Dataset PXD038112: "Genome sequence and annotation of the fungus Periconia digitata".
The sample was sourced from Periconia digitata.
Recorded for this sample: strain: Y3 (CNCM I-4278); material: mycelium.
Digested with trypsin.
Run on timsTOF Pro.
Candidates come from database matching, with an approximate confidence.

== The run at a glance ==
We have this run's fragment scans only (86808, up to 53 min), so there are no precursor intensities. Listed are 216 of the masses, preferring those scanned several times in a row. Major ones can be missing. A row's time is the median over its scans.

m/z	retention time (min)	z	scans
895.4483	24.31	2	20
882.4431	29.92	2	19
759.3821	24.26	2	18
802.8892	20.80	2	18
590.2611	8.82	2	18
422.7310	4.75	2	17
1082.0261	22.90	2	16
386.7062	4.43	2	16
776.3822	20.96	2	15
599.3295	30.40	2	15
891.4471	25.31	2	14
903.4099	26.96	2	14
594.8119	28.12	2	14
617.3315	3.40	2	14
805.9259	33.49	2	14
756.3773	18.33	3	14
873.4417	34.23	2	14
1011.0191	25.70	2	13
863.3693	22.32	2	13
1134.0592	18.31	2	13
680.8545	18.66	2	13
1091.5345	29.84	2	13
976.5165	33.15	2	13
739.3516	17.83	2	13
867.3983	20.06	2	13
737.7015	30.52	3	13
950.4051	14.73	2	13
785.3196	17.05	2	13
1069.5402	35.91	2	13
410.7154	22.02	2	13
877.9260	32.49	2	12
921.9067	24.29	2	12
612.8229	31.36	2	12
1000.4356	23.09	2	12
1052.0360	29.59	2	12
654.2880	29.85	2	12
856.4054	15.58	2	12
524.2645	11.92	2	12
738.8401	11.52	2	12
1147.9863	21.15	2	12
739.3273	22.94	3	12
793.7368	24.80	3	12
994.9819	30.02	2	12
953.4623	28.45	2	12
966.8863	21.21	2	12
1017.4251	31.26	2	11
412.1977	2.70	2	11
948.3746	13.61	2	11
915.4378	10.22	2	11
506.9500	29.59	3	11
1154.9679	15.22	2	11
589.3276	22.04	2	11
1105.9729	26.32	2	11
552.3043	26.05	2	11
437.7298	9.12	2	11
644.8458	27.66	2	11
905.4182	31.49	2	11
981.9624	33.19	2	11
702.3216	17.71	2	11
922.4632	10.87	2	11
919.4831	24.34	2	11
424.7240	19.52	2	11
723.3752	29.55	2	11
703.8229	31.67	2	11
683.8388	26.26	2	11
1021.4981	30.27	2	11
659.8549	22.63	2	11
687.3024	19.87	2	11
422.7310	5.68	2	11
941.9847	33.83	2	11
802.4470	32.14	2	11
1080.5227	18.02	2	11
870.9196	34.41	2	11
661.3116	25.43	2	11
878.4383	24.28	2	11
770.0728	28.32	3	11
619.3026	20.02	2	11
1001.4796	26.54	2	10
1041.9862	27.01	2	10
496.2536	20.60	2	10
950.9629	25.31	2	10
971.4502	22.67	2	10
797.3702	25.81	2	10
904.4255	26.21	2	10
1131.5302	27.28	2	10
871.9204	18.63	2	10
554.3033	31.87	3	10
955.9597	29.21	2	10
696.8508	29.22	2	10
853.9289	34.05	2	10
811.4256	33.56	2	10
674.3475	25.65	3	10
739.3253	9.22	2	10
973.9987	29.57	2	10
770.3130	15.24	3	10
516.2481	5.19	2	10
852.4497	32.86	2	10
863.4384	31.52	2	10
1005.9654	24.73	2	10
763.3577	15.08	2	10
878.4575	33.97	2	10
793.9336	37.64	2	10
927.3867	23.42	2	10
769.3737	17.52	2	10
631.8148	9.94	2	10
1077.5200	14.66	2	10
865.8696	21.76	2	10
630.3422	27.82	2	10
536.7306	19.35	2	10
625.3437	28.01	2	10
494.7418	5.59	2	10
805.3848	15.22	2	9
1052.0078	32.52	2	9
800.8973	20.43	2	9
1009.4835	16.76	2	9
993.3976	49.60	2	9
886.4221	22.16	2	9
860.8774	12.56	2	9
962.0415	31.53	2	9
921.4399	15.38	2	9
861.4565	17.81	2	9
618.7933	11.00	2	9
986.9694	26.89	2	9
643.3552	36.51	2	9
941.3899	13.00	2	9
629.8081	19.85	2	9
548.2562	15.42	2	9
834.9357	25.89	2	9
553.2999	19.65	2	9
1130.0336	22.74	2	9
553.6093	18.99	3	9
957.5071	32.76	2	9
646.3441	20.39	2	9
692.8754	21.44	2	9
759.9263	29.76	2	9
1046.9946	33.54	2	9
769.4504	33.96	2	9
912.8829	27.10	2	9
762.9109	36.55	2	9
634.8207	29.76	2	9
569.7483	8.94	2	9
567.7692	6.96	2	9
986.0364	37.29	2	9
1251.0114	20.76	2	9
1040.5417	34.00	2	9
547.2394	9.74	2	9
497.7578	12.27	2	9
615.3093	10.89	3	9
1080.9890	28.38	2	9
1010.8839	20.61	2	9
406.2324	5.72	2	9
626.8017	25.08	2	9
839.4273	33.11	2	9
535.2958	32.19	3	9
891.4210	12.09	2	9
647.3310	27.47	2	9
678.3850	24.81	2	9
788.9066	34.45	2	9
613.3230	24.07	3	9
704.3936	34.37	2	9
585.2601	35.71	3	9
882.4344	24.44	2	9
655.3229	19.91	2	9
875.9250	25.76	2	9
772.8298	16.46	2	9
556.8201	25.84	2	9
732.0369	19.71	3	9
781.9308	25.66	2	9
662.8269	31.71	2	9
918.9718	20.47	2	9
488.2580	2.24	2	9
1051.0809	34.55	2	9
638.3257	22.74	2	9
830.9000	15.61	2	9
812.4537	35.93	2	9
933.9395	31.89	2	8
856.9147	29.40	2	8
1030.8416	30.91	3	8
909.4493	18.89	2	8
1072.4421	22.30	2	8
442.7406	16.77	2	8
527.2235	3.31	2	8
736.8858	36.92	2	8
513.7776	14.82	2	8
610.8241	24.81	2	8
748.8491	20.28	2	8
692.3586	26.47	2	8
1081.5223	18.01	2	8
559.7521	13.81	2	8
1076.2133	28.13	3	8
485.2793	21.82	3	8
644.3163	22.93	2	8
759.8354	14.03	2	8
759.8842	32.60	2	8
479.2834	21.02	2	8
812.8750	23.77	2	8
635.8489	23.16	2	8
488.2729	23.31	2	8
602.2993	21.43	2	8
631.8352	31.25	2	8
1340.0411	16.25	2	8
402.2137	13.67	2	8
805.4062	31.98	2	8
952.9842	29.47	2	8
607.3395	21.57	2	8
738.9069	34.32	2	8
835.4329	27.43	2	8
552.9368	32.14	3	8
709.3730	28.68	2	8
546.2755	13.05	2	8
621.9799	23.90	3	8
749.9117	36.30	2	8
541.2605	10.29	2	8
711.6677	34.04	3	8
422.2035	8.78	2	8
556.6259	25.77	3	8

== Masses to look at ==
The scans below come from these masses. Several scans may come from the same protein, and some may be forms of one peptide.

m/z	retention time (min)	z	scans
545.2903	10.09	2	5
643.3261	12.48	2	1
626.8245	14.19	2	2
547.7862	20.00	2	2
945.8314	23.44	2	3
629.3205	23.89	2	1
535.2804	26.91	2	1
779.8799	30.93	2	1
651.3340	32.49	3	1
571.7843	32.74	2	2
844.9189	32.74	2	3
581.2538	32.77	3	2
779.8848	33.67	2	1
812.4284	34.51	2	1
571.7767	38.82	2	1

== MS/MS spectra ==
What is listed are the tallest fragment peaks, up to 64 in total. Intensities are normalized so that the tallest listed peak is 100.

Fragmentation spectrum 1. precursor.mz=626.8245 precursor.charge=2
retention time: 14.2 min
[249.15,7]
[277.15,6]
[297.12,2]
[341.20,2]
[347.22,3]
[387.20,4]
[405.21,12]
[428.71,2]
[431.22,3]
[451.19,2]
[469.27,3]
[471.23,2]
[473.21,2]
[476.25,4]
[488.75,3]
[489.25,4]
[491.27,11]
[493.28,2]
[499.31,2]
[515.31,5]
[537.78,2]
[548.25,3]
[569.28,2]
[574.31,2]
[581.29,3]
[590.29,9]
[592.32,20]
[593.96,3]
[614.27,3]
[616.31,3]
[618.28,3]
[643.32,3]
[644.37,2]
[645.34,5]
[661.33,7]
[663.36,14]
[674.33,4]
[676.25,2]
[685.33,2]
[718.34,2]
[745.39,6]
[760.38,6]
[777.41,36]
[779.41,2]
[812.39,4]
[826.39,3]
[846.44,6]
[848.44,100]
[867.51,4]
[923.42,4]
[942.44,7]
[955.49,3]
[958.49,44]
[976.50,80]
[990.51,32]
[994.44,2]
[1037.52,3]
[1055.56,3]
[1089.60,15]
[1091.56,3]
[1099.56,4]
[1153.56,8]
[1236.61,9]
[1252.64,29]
Likeliest peptide: YLQANATGSLSK
Reliability: 0.99
Alternative assignments: none
From: V-type proton ATPase subunit (PDIGIT_LOCUS15627, A0A9W4UUH1)
Marked peaks: 347.22 y3, 491.27 y5, 592.32 y6, 663.36 y7, 777.41 y8, 848.44 y9, 976.50 y10, 488.75 y10++, 1089.60 y11, 277.15 b2, 405.21 b3, 476.25 b4, 590.29 b5, 661.33 b6, 574.31 y6-H2O, 760.38 y8-NH3, 958.49 y10-H2O, 387.20 b3-H2O, 643.32 b6-H2O, 249.15 a2, 1252.64 precursor

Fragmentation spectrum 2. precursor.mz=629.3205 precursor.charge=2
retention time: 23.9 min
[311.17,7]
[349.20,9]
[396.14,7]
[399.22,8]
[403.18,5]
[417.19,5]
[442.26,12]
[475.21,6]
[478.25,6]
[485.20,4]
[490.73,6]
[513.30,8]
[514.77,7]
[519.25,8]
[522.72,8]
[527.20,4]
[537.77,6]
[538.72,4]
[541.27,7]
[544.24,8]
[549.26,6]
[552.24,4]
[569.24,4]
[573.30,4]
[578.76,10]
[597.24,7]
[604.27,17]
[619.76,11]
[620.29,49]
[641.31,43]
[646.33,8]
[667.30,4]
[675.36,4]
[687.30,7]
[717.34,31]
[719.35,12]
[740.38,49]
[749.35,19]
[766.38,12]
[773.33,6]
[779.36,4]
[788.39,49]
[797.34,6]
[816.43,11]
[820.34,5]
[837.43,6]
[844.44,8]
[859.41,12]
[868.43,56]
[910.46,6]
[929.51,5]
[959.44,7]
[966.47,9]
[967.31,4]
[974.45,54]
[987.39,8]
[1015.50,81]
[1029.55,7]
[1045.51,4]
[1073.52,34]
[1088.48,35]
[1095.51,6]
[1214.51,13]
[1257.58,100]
Likeliest peptide: ALVDAALEDQGR
Reliability: 0.99
Alternative assignments: none
From: SGNH hydrolase-type esterase domain-containing protein (PDIGIT_LOCUS5583, A0A9W4UAA8)
Marked peaks: 475.21 y4, 604.27 y5, 717.34 y6, 788.39 y7, 859.41 y8, 974.45 y9, 1073.52 y10, 399.22 b4
Likely co-fragmented peptide: SGVFQVYETTK (2+), giving 349.20 y3, 478.25 y4, 641.31 y5, 740.38 y6, 868.43 y7, 1015.50 y8

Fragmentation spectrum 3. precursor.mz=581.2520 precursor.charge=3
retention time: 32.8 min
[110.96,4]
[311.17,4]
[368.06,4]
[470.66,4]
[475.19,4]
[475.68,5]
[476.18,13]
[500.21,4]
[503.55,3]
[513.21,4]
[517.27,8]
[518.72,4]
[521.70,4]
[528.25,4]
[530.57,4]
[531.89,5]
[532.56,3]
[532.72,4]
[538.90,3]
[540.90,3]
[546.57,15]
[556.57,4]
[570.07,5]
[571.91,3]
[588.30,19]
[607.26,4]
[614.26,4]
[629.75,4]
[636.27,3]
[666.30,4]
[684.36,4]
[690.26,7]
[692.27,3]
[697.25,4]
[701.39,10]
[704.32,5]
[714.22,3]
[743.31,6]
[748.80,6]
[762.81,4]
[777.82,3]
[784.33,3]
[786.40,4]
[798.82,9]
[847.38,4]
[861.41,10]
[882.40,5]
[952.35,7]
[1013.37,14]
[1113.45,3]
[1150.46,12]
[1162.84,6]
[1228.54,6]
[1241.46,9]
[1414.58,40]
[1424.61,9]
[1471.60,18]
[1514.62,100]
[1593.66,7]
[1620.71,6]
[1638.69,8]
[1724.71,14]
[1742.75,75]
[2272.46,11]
Likeliest peptide: NITWIAEC[Carbamidomethyl]IAQNQK with an iron(III) ion in place of three protons (+52.911 Da); the site is not settled
Reliability: 0.40
Alternative assignments: none
From: V-type proton ATPase subunit (PDIGIT_LOCUS15627, A0A9W4UUH1), if the peptide is right
Marked peaks: 517.27 y4, 588.30 y5, 701.39 y6, 861.41 y7, 614.26 y10++, 1514.62 y12, 684.36 y6-NH3, 748.80 y12-H2O++, 311.17 b3-H2O

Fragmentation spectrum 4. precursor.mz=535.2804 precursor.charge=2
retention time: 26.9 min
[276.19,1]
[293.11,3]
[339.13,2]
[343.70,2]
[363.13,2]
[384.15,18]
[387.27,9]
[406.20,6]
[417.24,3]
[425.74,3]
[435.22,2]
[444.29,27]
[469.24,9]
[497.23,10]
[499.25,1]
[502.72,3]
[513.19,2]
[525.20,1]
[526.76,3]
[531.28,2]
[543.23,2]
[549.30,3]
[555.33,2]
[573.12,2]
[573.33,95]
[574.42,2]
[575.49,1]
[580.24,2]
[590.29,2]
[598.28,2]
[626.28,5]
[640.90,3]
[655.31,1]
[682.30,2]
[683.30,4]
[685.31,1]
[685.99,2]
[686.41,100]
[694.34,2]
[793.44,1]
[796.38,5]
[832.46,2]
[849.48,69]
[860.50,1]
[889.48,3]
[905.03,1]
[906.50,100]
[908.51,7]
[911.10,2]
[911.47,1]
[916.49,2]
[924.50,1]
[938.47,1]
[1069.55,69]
Likeliest peptide: YGYIEGIVR
Reliability: 0.99
Alternative assignments: none
From: V-type proton ATPase subunit (PDIGIT_LOCUS15627, A0A9W4UUH1)
Marked peaks: 387.27 y3, 444.29 y4, 573.33 y5, 686.41 y6, 343.70 y6++, 849.48 y7, 906.50 y8, 384.15 b3, 497.23 b4, 626.28 b5, 683.30 b6, 796.38 b7, 555.33 y5-H2O, 832.46 y7-NH3, 889.48 y8-NH3, 469.24 a4, 598.28 a5, 526.76 precursor-NH3++, 1069.55 precursor, 406.20 int YIE

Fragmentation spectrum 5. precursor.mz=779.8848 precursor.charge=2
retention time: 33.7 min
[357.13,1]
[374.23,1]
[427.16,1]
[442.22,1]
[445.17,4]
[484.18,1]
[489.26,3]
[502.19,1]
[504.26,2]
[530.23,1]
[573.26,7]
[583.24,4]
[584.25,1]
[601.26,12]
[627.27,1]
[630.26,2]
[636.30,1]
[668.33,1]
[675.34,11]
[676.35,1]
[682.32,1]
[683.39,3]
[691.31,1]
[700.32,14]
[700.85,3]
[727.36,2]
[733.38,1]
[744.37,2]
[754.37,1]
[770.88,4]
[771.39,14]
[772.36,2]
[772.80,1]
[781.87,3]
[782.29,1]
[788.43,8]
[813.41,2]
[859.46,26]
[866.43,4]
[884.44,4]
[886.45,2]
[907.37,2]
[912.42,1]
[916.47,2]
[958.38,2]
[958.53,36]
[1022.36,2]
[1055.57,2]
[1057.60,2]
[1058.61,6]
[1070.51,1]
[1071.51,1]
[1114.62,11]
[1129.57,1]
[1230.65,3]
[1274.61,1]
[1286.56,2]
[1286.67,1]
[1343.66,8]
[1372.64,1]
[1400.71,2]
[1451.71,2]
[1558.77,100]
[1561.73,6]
Likeliest peptide: no peptide assigned

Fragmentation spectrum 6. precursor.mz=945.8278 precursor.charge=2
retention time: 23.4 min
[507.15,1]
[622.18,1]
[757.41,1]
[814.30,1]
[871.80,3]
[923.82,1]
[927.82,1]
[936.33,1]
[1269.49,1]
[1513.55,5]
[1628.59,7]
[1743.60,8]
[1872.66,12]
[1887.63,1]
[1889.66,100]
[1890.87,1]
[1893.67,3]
Likeliest peptide: no peptide assigned

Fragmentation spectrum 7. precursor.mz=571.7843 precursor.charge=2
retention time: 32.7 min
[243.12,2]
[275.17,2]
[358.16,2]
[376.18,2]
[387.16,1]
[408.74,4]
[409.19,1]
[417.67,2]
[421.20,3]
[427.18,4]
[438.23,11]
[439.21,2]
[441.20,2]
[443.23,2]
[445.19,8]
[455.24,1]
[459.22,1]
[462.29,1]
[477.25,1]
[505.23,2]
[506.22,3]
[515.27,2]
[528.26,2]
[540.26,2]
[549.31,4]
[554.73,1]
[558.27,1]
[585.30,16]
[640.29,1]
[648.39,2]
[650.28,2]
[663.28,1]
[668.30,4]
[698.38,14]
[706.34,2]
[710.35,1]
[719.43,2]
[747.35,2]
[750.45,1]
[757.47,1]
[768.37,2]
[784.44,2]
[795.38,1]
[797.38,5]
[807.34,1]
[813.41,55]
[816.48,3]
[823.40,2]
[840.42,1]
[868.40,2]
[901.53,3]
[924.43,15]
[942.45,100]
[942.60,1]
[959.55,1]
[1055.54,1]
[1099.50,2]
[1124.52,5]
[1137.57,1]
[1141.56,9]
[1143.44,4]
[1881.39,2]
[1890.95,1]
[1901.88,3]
Likeliest peptide: SLEDLFYQK
Reliability: 0.99
Alternative assignments: none
From: V-type proton ATPase subunit (PDIGIT_LOCUS15627, A0A9W4UUH1)
Marked peaks: 275.17 y2, 438.23 y3, 585.30 y4, 698.38 y5, 813.41 y6, 942.45 y7, 1055.54 y8, 445.19 b4, 558.27 b5, 868.40 b7, 421.20 y3-NH3, 924.43 y7-H2O, 427.18 b4-H2O, 540.26 b5-H2O, 376.18 int DLF, 505.23 int EDLF

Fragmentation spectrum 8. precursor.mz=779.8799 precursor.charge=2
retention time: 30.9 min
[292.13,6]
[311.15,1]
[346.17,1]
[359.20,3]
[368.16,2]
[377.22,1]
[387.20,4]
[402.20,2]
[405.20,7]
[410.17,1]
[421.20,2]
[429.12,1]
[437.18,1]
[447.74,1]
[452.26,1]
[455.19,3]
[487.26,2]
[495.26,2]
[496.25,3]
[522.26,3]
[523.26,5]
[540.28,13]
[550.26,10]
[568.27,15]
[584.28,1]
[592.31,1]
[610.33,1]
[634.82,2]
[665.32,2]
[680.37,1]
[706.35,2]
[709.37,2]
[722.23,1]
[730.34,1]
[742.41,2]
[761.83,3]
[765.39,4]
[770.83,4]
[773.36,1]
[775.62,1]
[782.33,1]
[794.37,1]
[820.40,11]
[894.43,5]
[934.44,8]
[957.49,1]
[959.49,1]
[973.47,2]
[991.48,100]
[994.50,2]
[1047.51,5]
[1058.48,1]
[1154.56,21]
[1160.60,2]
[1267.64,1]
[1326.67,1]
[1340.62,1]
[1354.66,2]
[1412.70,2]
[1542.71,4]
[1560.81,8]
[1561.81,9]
Likeliest peptide: FGSLYPEGTTMLSR
Reliability: 0.99
Alternative assignments: none
From: V-type proton ATPase subunit (PDIGIT_LOCUS15627, A0A9W4UUH1)
Marked peaks: 765.39 y7, 894.43 y8, 991.48 y9, 496.25 y9++, 1154.56 y10, 1267.64 y11, 1354.66 y12, 706.35 y13++, 292.13 b3, 568.27 b5, 665.32 b6, 794.37 b7, 973.47 y9-H2O, 387.20 b4-H2O, 550.26 b5-H2O, 934.44 b9-H2O, 540.28 a5

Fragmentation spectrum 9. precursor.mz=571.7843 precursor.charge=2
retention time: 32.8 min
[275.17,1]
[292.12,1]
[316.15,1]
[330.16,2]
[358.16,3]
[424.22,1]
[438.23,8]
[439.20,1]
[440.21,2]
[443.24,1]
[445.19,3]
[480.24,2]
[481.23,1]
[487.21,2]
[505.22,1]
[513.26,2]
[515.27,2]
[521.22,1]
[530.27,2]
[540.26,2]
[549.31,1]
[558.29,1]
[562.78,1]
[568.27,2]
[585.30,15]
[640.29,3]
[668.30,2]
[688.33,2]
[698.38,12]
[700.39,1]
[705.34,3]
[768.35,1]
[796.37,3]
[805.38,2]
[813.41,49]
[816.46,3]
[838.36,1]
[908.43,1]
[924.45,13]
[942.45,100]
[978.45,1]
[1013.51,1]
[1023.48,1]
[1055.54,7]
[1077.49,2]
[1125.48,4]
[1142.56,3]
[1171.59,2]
The same precursor as scan 7 and at about the same time. Recurring here: scan 7's b4, y2, y3, y4, y5, y6, y7 and y8.
Likeliest peptide: SLEDLFYQK
Reliability: 0.99
Alternative assignments: none
From: V-type proton ATPase subunit (PDIGIT_LOCUS15627, A0A9W4UUH1)
Marked peaks: 275.17 y2, 438.23 y3, 585.30 y4, 698.38 y5, 813.41 y6, 942.45 y7, 1055.54 y8, 330.16 b3, 445.19 b4, 705.34 b6, 568.27 y4-NH3, 796.37 y6-NH3, 924.45 y7-H2O, 540.26 b5-H2O, 978.45 b8-H2O, 562.78 precursor-H2O++, 1142.56 precursor, 292.12 int YQ, 358.16 int LED, 424.22 int LFY

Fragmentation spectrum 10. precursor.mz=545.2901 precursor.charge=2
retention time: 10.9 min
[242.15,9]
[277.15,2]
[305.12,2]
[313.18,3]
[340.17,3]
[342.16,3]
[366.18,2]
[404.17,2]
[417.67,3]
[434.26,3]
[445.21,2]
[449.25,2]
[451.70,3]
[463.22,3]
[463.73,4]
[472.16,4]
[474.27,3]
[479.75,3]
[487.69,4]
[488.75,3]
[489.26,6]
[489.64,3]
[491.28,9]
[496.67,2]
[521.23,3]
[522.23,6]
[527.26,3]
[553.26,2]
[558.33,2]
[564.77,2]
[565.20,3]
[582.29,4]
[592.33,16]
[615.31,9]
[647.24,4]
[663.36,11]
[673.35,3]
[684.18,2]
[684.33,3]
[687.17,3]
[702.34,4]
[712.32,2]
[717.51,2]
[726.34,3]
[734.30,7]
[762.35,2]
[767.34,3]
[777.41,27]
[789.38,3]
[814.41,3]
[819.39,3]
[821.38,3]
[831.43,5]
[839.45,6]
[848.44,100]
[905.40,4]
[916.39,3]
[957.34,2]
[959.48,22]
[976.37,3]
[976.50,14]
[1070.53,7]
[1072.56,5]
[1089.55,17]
Relative to scan 1, this peptide measures about 163.07 Da lighter. The peaks in common include that scan's y5, y6, y7, y8, y9, y10 and y10++. Moved by the same mass: scan 1's b3 to 242.15 (b2 here), b4 to 313.18 (b3 here).
Likeliest peptide: LQANATGSLSK
Reliability: 0.99
Alternative assignments: none
From: V-type proton ATPase subunit (PDIGIT_LOCUS15627, A0A9W4UUH1)
Marked peaks: 434.26 y4, 491.28 y5, 592.33 y6, 663.36 y7, 777.41 y8, 848.44 y9, 976.50 y10, 488.75 y10++, 242.15 b2, 313.18 b3, 831.43 y9-NH3, 959.48 y10-NH3, 479.75 y10-H2O++, 582.29 b6-NH3, 726.34 b8-NH3

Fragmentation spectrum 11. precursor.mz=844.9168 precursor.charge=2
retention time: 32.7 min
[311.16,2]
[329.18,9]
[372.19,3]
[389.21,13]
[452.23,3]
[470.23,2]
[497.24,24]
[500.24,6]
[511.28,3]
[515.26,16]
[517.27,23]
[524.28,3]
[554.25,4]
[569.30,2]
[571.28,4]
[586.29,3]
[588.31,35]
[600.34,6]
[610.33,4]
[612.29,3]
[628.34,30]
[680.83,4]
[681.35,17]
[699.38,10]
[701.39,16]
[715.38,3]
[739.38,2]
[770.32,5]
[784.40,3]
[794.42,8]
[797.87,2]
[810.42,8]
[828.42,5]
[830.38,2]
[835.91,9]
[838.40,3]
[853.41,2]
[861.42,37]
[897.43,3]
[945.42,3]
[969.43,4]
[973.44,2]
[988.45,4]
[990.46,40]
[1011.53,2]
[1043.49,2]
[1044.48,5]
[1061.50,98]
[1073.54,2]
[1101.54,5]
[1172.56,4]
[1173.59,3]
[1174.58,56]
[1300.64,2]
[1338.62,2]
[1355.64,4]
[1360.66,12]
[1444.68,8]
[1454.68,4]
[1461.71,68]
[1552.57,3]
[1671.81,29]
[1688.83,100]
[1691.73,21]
Likeliest peptide: NITWIAEC[Carbamidomethyl]IAQNQK
Reliability: 0.99
Alternative assignments: none
From: V-type proton ATPase subunit (PDIGIT_LOCUS15627, A0A9W4UUH1)
Marked peaks: 389.21 y3, 517.27 y4, 588.31 y5, 701.39 y6, 861.42 y7, 990.46 y8, 1061.50 y9, 1174.58 y10, 1360.66 y11, 680.83 y11++, 1461.71 y12, 329.18 b3, 515.26 b4, 628.34 b5, 699.38 b6, 828.42 b7, 988.45 b8, 1101.54 b9, 1172.56 b10, 1300.64 b11, 372.19 y3-NH3, 500.24 y4-NH3, 571.28 y5-NH3, 973.44 y8-NH3, 1043.49 y9-H2O, 1444.68 y12-NH3, 497.24 b4-H2O, 610.33 b5-H2O, 810.42 b7-H2O, 1073.54 a9, 835.91 precursor-H2O++, 1688.83 precursor

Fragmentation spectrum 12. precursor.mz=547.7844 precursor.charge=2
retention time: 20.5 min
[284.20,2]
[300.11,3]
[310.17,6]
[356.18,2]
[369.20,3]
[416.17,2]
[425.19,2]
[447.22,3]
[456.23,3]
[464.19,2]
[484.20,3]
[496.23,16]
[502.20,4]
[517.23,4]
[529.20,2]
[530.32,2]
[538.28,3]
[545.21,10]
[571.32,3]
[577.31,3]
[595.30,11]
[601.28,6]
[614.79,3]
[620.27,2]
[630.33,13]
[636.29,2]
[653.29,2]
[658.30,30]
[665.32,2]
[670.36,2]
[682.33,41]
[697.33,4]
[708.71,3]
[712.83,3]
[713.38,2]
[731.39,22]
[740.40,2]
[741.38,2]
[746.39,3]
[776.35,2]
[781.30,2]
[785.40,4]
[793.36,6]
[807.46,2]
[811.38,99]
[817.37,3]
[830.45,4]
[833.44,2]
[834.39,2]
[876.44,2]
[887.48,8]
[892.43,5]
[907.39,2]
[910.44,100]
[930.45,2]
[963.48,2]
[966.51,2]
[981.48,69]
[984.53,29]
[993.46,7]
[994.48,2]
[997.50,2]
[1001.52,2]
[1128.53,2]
Likeliest peptide: IAVESVADYK
Reliability: 0.99
Alternative assignments: none
From: V-type proton ATPase subunit (PDIGIT_LOCUS15627, A0A9W4UUH1)
Marked peaks: 310.17 y2, 496.23 y4, 595.30 y5, 682.33 y6, 811.38 y7, 910.44 y8, 981.48 y9, 284.20 b3, 785.40 b8, 793.36 y7-H2O, 892.43 y8-H2O, 447.22 y8-NH3++, 963.48 y9-H2O, 930.45 b9-H2O
Likely co-fragmented peptide: KGDEDIPGVTDTVAPK (3+), giving 545.21 b5, 658.30 b6, 731.39 y7, 830.45 y8, 887.48 y9, 984.53 y10

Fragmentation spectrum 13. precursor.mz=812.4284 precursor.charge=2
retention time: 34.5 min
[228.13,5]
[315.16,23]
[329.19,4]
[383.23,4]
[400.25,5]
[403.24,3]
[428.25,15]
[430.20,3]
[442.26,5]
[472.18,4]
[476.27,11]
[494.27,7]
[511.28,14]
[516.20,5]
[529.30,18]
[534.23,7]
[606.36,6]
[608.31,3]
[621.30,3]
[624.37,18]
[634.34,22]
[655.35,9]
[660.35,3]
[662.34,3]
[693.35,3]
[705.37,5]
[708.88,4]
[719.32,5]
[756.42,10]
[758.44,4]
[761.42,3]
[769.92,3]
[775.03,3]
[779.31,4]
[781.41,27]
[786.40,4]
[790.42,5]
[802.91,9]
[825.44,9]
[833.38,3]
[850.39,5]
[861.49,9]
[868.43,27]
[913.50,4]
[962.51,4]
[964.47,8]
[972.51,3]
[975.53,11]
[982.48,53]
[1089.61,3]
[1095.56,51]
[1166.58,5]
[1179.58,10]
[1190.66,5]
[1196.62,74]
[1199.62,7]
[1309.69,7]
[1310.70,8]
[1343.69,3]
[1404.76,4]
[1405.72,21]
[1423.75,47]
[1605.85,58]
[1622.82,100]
Likeliest peptide: SINITLNSFGTELSK
Reliability: 0.99
Alternative assignments: none
From: V-type proton ATPase subunit (PDIGIT_LOCUS15627, A0A9W4UUH1)
Marked peaks: 476.27 y4, 634.34 y6, 781.41 y7, 868.43 y8, 982.48 y9, 1095.56 y10, 1196.62 y11, 1309.69 y12, 655.35 y12++, 1423.75 y13, 315.16 b3, 428.25 b4, 529.30 b5, 756.42 b7, 964.47 y9-H2O, 1179.58 y11-NH3, 1405.72 y13-H2O, 511.28 b5-H2O, 624.37 b6-H2O, 825.44 b8-H2O, 972.51 b9-H2O, 400.25 a4, 228.13 int IN, 442.26 int INIT, 1310.70 y12 M+1

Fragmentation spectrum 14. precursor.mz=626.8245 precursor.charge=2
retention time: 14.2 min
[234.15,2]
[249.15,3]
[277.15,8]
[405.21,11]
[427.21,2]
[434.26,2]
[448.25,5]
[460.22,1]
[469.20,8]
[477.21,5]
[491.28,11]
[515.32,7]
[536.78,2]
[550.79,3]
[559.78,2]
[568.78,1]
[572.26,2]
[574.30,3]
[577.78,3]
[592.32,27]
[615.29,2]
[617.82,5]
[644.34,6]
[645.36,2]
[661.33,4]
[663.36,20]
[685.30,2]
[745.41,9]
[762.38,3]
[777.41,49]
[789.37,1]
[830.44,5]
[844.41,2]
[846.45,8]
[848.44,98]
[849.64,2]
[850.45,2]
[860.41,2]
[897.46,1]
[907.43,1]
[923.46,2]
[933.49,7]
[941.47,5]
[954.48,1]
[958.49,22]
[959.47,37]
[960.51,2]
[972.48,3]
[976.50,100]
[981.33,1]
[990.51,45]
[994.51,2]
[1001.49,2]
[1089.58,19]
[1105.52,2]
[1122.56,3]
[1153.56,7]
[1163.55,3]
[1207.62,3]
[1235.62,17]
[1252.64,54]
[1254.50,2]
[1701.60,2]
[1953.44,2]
The same precursor as scan 1 and at about the same time. The peaks in common include scan 1's b3, b6, y5, y6, y7, y8, y9 and y10.
Likeliest peptide: YLQANATGSLSK
Reliability: 0.99
Alternative assignments: none
From: V-type proton ATPase subunit (PDIGIT_LOCUS15627, A0A9W4UUH1)
Marked peaks: 234.15 y2, 434.26 y4, 491.28 y5, 592.32 y6, 663.36 y7, 777.41 y8, 848.44 y9, 976.50 y10, 1089.58 y11, 277.15 b2, 405.21 b3, 661.33 b6, 762.38 b7, 645.36 y7-H2O, 830.44 y9-H2O, 958.49 y10-H2O, 959.47 y10-NH3, 536.78 y11-NH3++, 1001.49 b10-H2O, 249.15 a2, 617.82 precursor-H2O++, 1252.64 precursor
Likely co-fragmented peptide: VYGSTTEPSALK (2+), giving 515.32 y5, 745.41 y7, 846.45 y8, 933.49 y9, 990.51 y10, 1153.56 y11

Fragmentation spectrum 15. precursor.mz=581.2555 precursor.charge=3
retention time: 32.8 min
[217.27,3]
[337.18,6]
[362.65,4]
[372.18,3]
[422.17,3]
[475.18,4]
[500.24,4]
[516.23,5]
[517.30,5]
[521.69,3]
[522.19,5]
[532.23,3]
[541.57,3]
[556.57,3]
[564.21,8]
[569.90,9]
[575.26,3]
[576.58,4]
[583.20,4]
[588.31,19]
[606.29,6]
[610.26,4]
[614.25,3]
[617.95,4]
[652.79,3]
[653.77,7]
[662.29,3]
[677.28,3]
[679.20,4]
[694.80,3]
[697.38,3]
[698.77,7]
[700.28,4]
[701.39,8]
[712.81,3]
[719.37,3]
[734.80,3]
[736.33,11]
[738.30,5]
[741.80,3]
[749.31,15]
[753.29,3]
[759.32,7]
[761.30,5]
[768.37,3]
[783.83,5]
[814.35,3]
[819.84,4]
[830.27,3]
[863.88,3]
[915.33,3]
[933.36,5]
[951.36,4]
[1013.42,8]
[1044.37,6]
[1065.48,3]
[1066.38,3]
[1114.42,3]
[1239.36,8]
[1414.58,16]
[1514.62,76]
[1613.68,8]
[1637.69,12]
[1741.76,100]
Compared with scan 11, this peptide measures about 52.93 Da heavier. Shared peaks include scan 11's y5 and y6. Shifted by that mass: scan 11's y9 to 1114.42, y12 to 1514.62.
Likeliest peptide: NITWIAEC[Carbamidomethyl]IAQNQK with an iron(III) ion in place of three protons (+52.911 Da) (unlocalised)
Reliability: 0.90
Alternative assignments: none
From: V-type proton ATPase subunit (PDIGIT_LOCUS15627, A0A9W4UUH1)
Marked peaks: 588.31 y5, 701.39 y6, 522.19 y8++, 1114.42 y9, 614.25 y10++, 1514.62 y12, 814.35 y13++, 500.24 y4-NH3, 698.77 y11-NH3++, 749.31 y12-NH3++, 575.26 precursor-H2O+++

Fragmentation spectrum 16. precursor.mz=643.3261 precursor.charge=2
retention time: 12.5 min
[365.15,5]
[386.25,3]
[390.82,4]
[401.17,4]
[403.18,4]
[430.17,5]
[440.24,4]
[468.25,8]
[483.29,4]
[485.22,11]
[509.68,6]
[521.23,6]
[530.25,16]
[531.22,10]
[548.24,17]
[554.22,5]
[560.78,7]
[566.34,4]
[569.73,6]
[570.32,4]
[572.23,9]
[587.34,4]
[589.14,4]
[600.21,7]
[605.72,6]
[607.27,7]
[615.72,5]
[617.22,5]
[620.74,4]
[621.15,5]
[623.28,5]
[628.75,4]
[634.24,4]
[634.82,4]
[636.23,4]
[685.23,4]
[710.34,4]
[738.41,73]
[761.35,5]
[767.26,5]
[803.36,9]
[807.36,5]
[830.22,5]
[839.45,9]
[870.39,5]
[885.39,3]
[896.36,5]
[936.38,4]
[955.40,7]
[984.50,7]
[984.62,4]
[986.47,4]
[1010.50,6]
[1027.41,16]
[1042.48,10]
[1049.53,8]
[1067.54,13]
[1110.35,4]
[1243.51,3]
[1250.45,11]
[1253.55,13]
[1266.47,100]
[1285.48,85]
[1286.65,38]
Likeliest peptide: FAGGNTPASPAAPK
Reliability: 0.99
Alternative assignments: none
From: Uncharacterized protein (PDIGIT_LOCUS13220, A0A9W4USR0)
Marked peaks: 483.29 y5, 570.32 y6, 738.41 y8, 839.45 y9, 1010.50 y11, 1067.54 y12, 548.24 b6, 803.36 b9, 1042.48 b12, 468.25 y10-H2O++, 1049.53 y12-H2O, 560.78 y13-H2O++, 430.17 b5-NH3, 531.22 b6-NH3, 634.82 precursor-NH3++

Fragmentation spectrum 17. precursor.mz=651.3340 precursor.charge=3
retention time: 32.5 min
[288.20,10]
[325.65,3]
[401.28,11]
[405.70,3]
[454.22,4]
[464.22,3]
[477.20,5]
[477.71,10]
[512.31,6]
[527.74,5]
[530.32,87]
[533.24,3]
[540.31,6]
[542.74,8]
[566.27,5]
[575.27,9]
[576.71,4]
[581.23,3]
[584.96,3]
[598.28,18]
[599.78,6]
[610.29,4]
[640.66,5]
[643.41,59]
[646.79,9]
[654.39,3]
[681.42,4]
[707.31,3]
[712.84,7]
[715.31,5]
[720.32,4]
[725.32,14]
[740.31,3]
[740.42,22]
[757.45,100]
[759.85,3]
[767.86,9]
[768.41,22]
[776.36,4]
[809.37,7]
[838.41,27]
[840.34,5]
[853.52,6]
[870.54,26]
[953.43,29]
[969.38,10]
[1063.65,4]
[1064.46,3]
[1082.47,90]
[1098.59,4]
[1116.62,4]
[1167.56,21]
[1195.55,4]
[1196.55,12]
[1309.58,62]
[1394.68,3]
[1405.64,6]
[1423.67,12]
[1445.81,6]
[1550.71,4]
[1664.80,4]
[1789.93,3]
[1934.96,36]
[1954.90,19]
Likeliest peptide: GSLSHQDLDELNIEIIR
Reliability: 0.99
Alternative assignments: none
From: V-type proton ATPase subunit (PDIGIT_LOCUS15627, A0A9W4UUH1)
Marked peaks: 288.20 y2, 401.28 y3, 530.32 y4, 643.41 y5, 757.45 y6, 870.54 y7, 610.29 b6, 725.32 b7, 838.41 b8, 953.43 b9, 1082.47 b10, 1195.55 b11, 598.28 b11++, 1309.58 b12, 776.36 b14++, 1664.80 b15, 512.31 y4-H2O, 740.42 y6-NH3, 853.52 y7-NH3, 1789.93 y15-H2O, 464.22 b5-H2O, 707.31 b7-H2O, 1064.46 b10-H2O, 646.79 b12-NH3++, 1405.64 b13-NH3, 767.86 b14-NH3++, 1167.56 a11

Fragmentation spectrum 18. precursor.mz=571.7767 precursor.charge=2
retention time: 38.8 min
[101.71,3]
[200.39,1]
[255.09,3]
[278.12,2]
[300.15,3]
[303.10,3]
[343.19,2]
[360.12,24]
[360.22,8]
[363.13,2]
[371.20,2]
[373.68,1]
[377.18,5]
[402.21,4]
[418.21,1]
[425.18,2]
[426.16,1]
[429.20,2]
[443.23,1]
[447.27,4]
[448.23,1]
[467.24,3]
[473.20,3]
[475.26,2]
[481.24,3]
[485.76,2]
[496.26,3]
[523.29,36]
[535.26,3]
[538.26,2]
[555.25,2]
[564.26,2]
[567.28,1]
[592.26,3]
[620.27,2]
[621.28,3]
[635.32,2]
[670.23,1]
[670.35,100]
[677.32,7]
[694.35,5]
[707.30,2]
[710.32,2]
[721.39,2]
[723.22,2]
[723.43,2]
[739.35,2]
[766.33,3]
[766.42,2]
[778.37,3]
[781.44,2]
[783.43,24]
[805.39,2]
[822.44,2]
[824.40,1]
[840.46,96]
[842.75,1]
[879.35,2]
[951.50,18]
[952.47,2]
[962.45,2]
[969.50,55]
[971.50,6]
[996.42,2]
Likeliest peptide: [Acetyl]-MEGLFYNVK
Reliability: 0.99
Alternative assignments: none
From: V-type proton ATPase subunit (PDIGIT_LOCUS15627, A0A9W4UUH1)
Marked peaks: 360.22 y3, 523.29 y4, 670.35 y5, 783.43 y6, 840.46 y7, 969.50 y8, 303.10 b2, 360.12 b3, 473.20 b4, 620.27 b5, 343.19 y3-NH3, 951.50 y8-H2O, 952.47 y8-NH3, 879.35 b7-H2O, 300.15 int EGL, 377.18 int YNV, 481.24 int GLFY, 538.26 int LFYN

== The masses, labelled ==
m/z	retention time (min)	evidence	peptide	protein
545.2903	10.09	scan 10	LQANATGSLSK	V-type proton ATPase subunit (A0A9W4UUH1)
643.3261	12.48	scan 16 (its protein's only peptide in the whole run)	FAGGNTPASPAAPK	Uncharacterized protein (A0A9W4USR0) (rests on one peptide)
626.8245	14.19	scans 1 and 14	YLQANATGSLSK	V-type proton ATPase subunit (A0A9W4UUH1)
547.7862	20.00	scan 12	IAVESVADYK	V-type proton ATPase subunit (A0A9W4UUH1)
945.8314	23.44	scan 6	no label	-
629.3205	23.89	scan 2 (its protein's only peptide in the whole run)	ALVDAALEDQGR	SGNH hydrolase-type esterase domain-containing protein (A0A9W4UAA8) (rests on one peptide)
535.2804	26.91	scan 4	YGYIEGIVR	V-type proton ATPase subunit (A0A9W4UUH1)
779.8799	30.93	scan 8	FGSLYPEGTTMLSR	V-type proton ATPase subunit (A0A9W4UUH1)
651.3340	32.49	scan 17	GSLSHQDLDELNIEIIR	V-type proton ATPase subunit (A0A9W4UUH1)
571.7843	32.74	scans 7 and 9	SLEDLFYQK	V-type proton ATPase subunit (A0A9W4UUH1)
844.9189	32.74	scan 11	NITWIAEC[Carbamidomethyl]IAQNQK	V-type proton ATPase subunit (A0A9W4UUH1)
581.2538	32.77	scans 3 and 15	NITWIAEC[Carbamidomethyl]IAQNQK and an iron(III) ion in place of three protons (+52.911 Da), position not fixed by the fragments	V-type proton ATPase subunit (A0A9W4UUH1)
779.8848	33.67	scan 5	no label	-
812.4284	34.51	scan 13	SINITLNSFGTELSK	V-type proton ATPase subunit (A0A9W4UUH1)
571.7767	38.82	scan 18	[Acetyl]-MEGLFYNVK	V-type proton ATPase subunit (A0A9W4UUH1)

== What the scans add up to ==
- Scans 1, 4, 7, 8, 9, 10, 11, 12, 13, 14, 15, 17 and 18: 10 peptides of V-type proton ATPase subunit (PDIGIT_LOCUS15627, A0A9W4UUH1). These scans cover residues 1-18, 80-91, 162-178, 220-234, 244-257, 266-275, 304-312 and 343-356 of its 366 residues. Scan 3 may belong here too.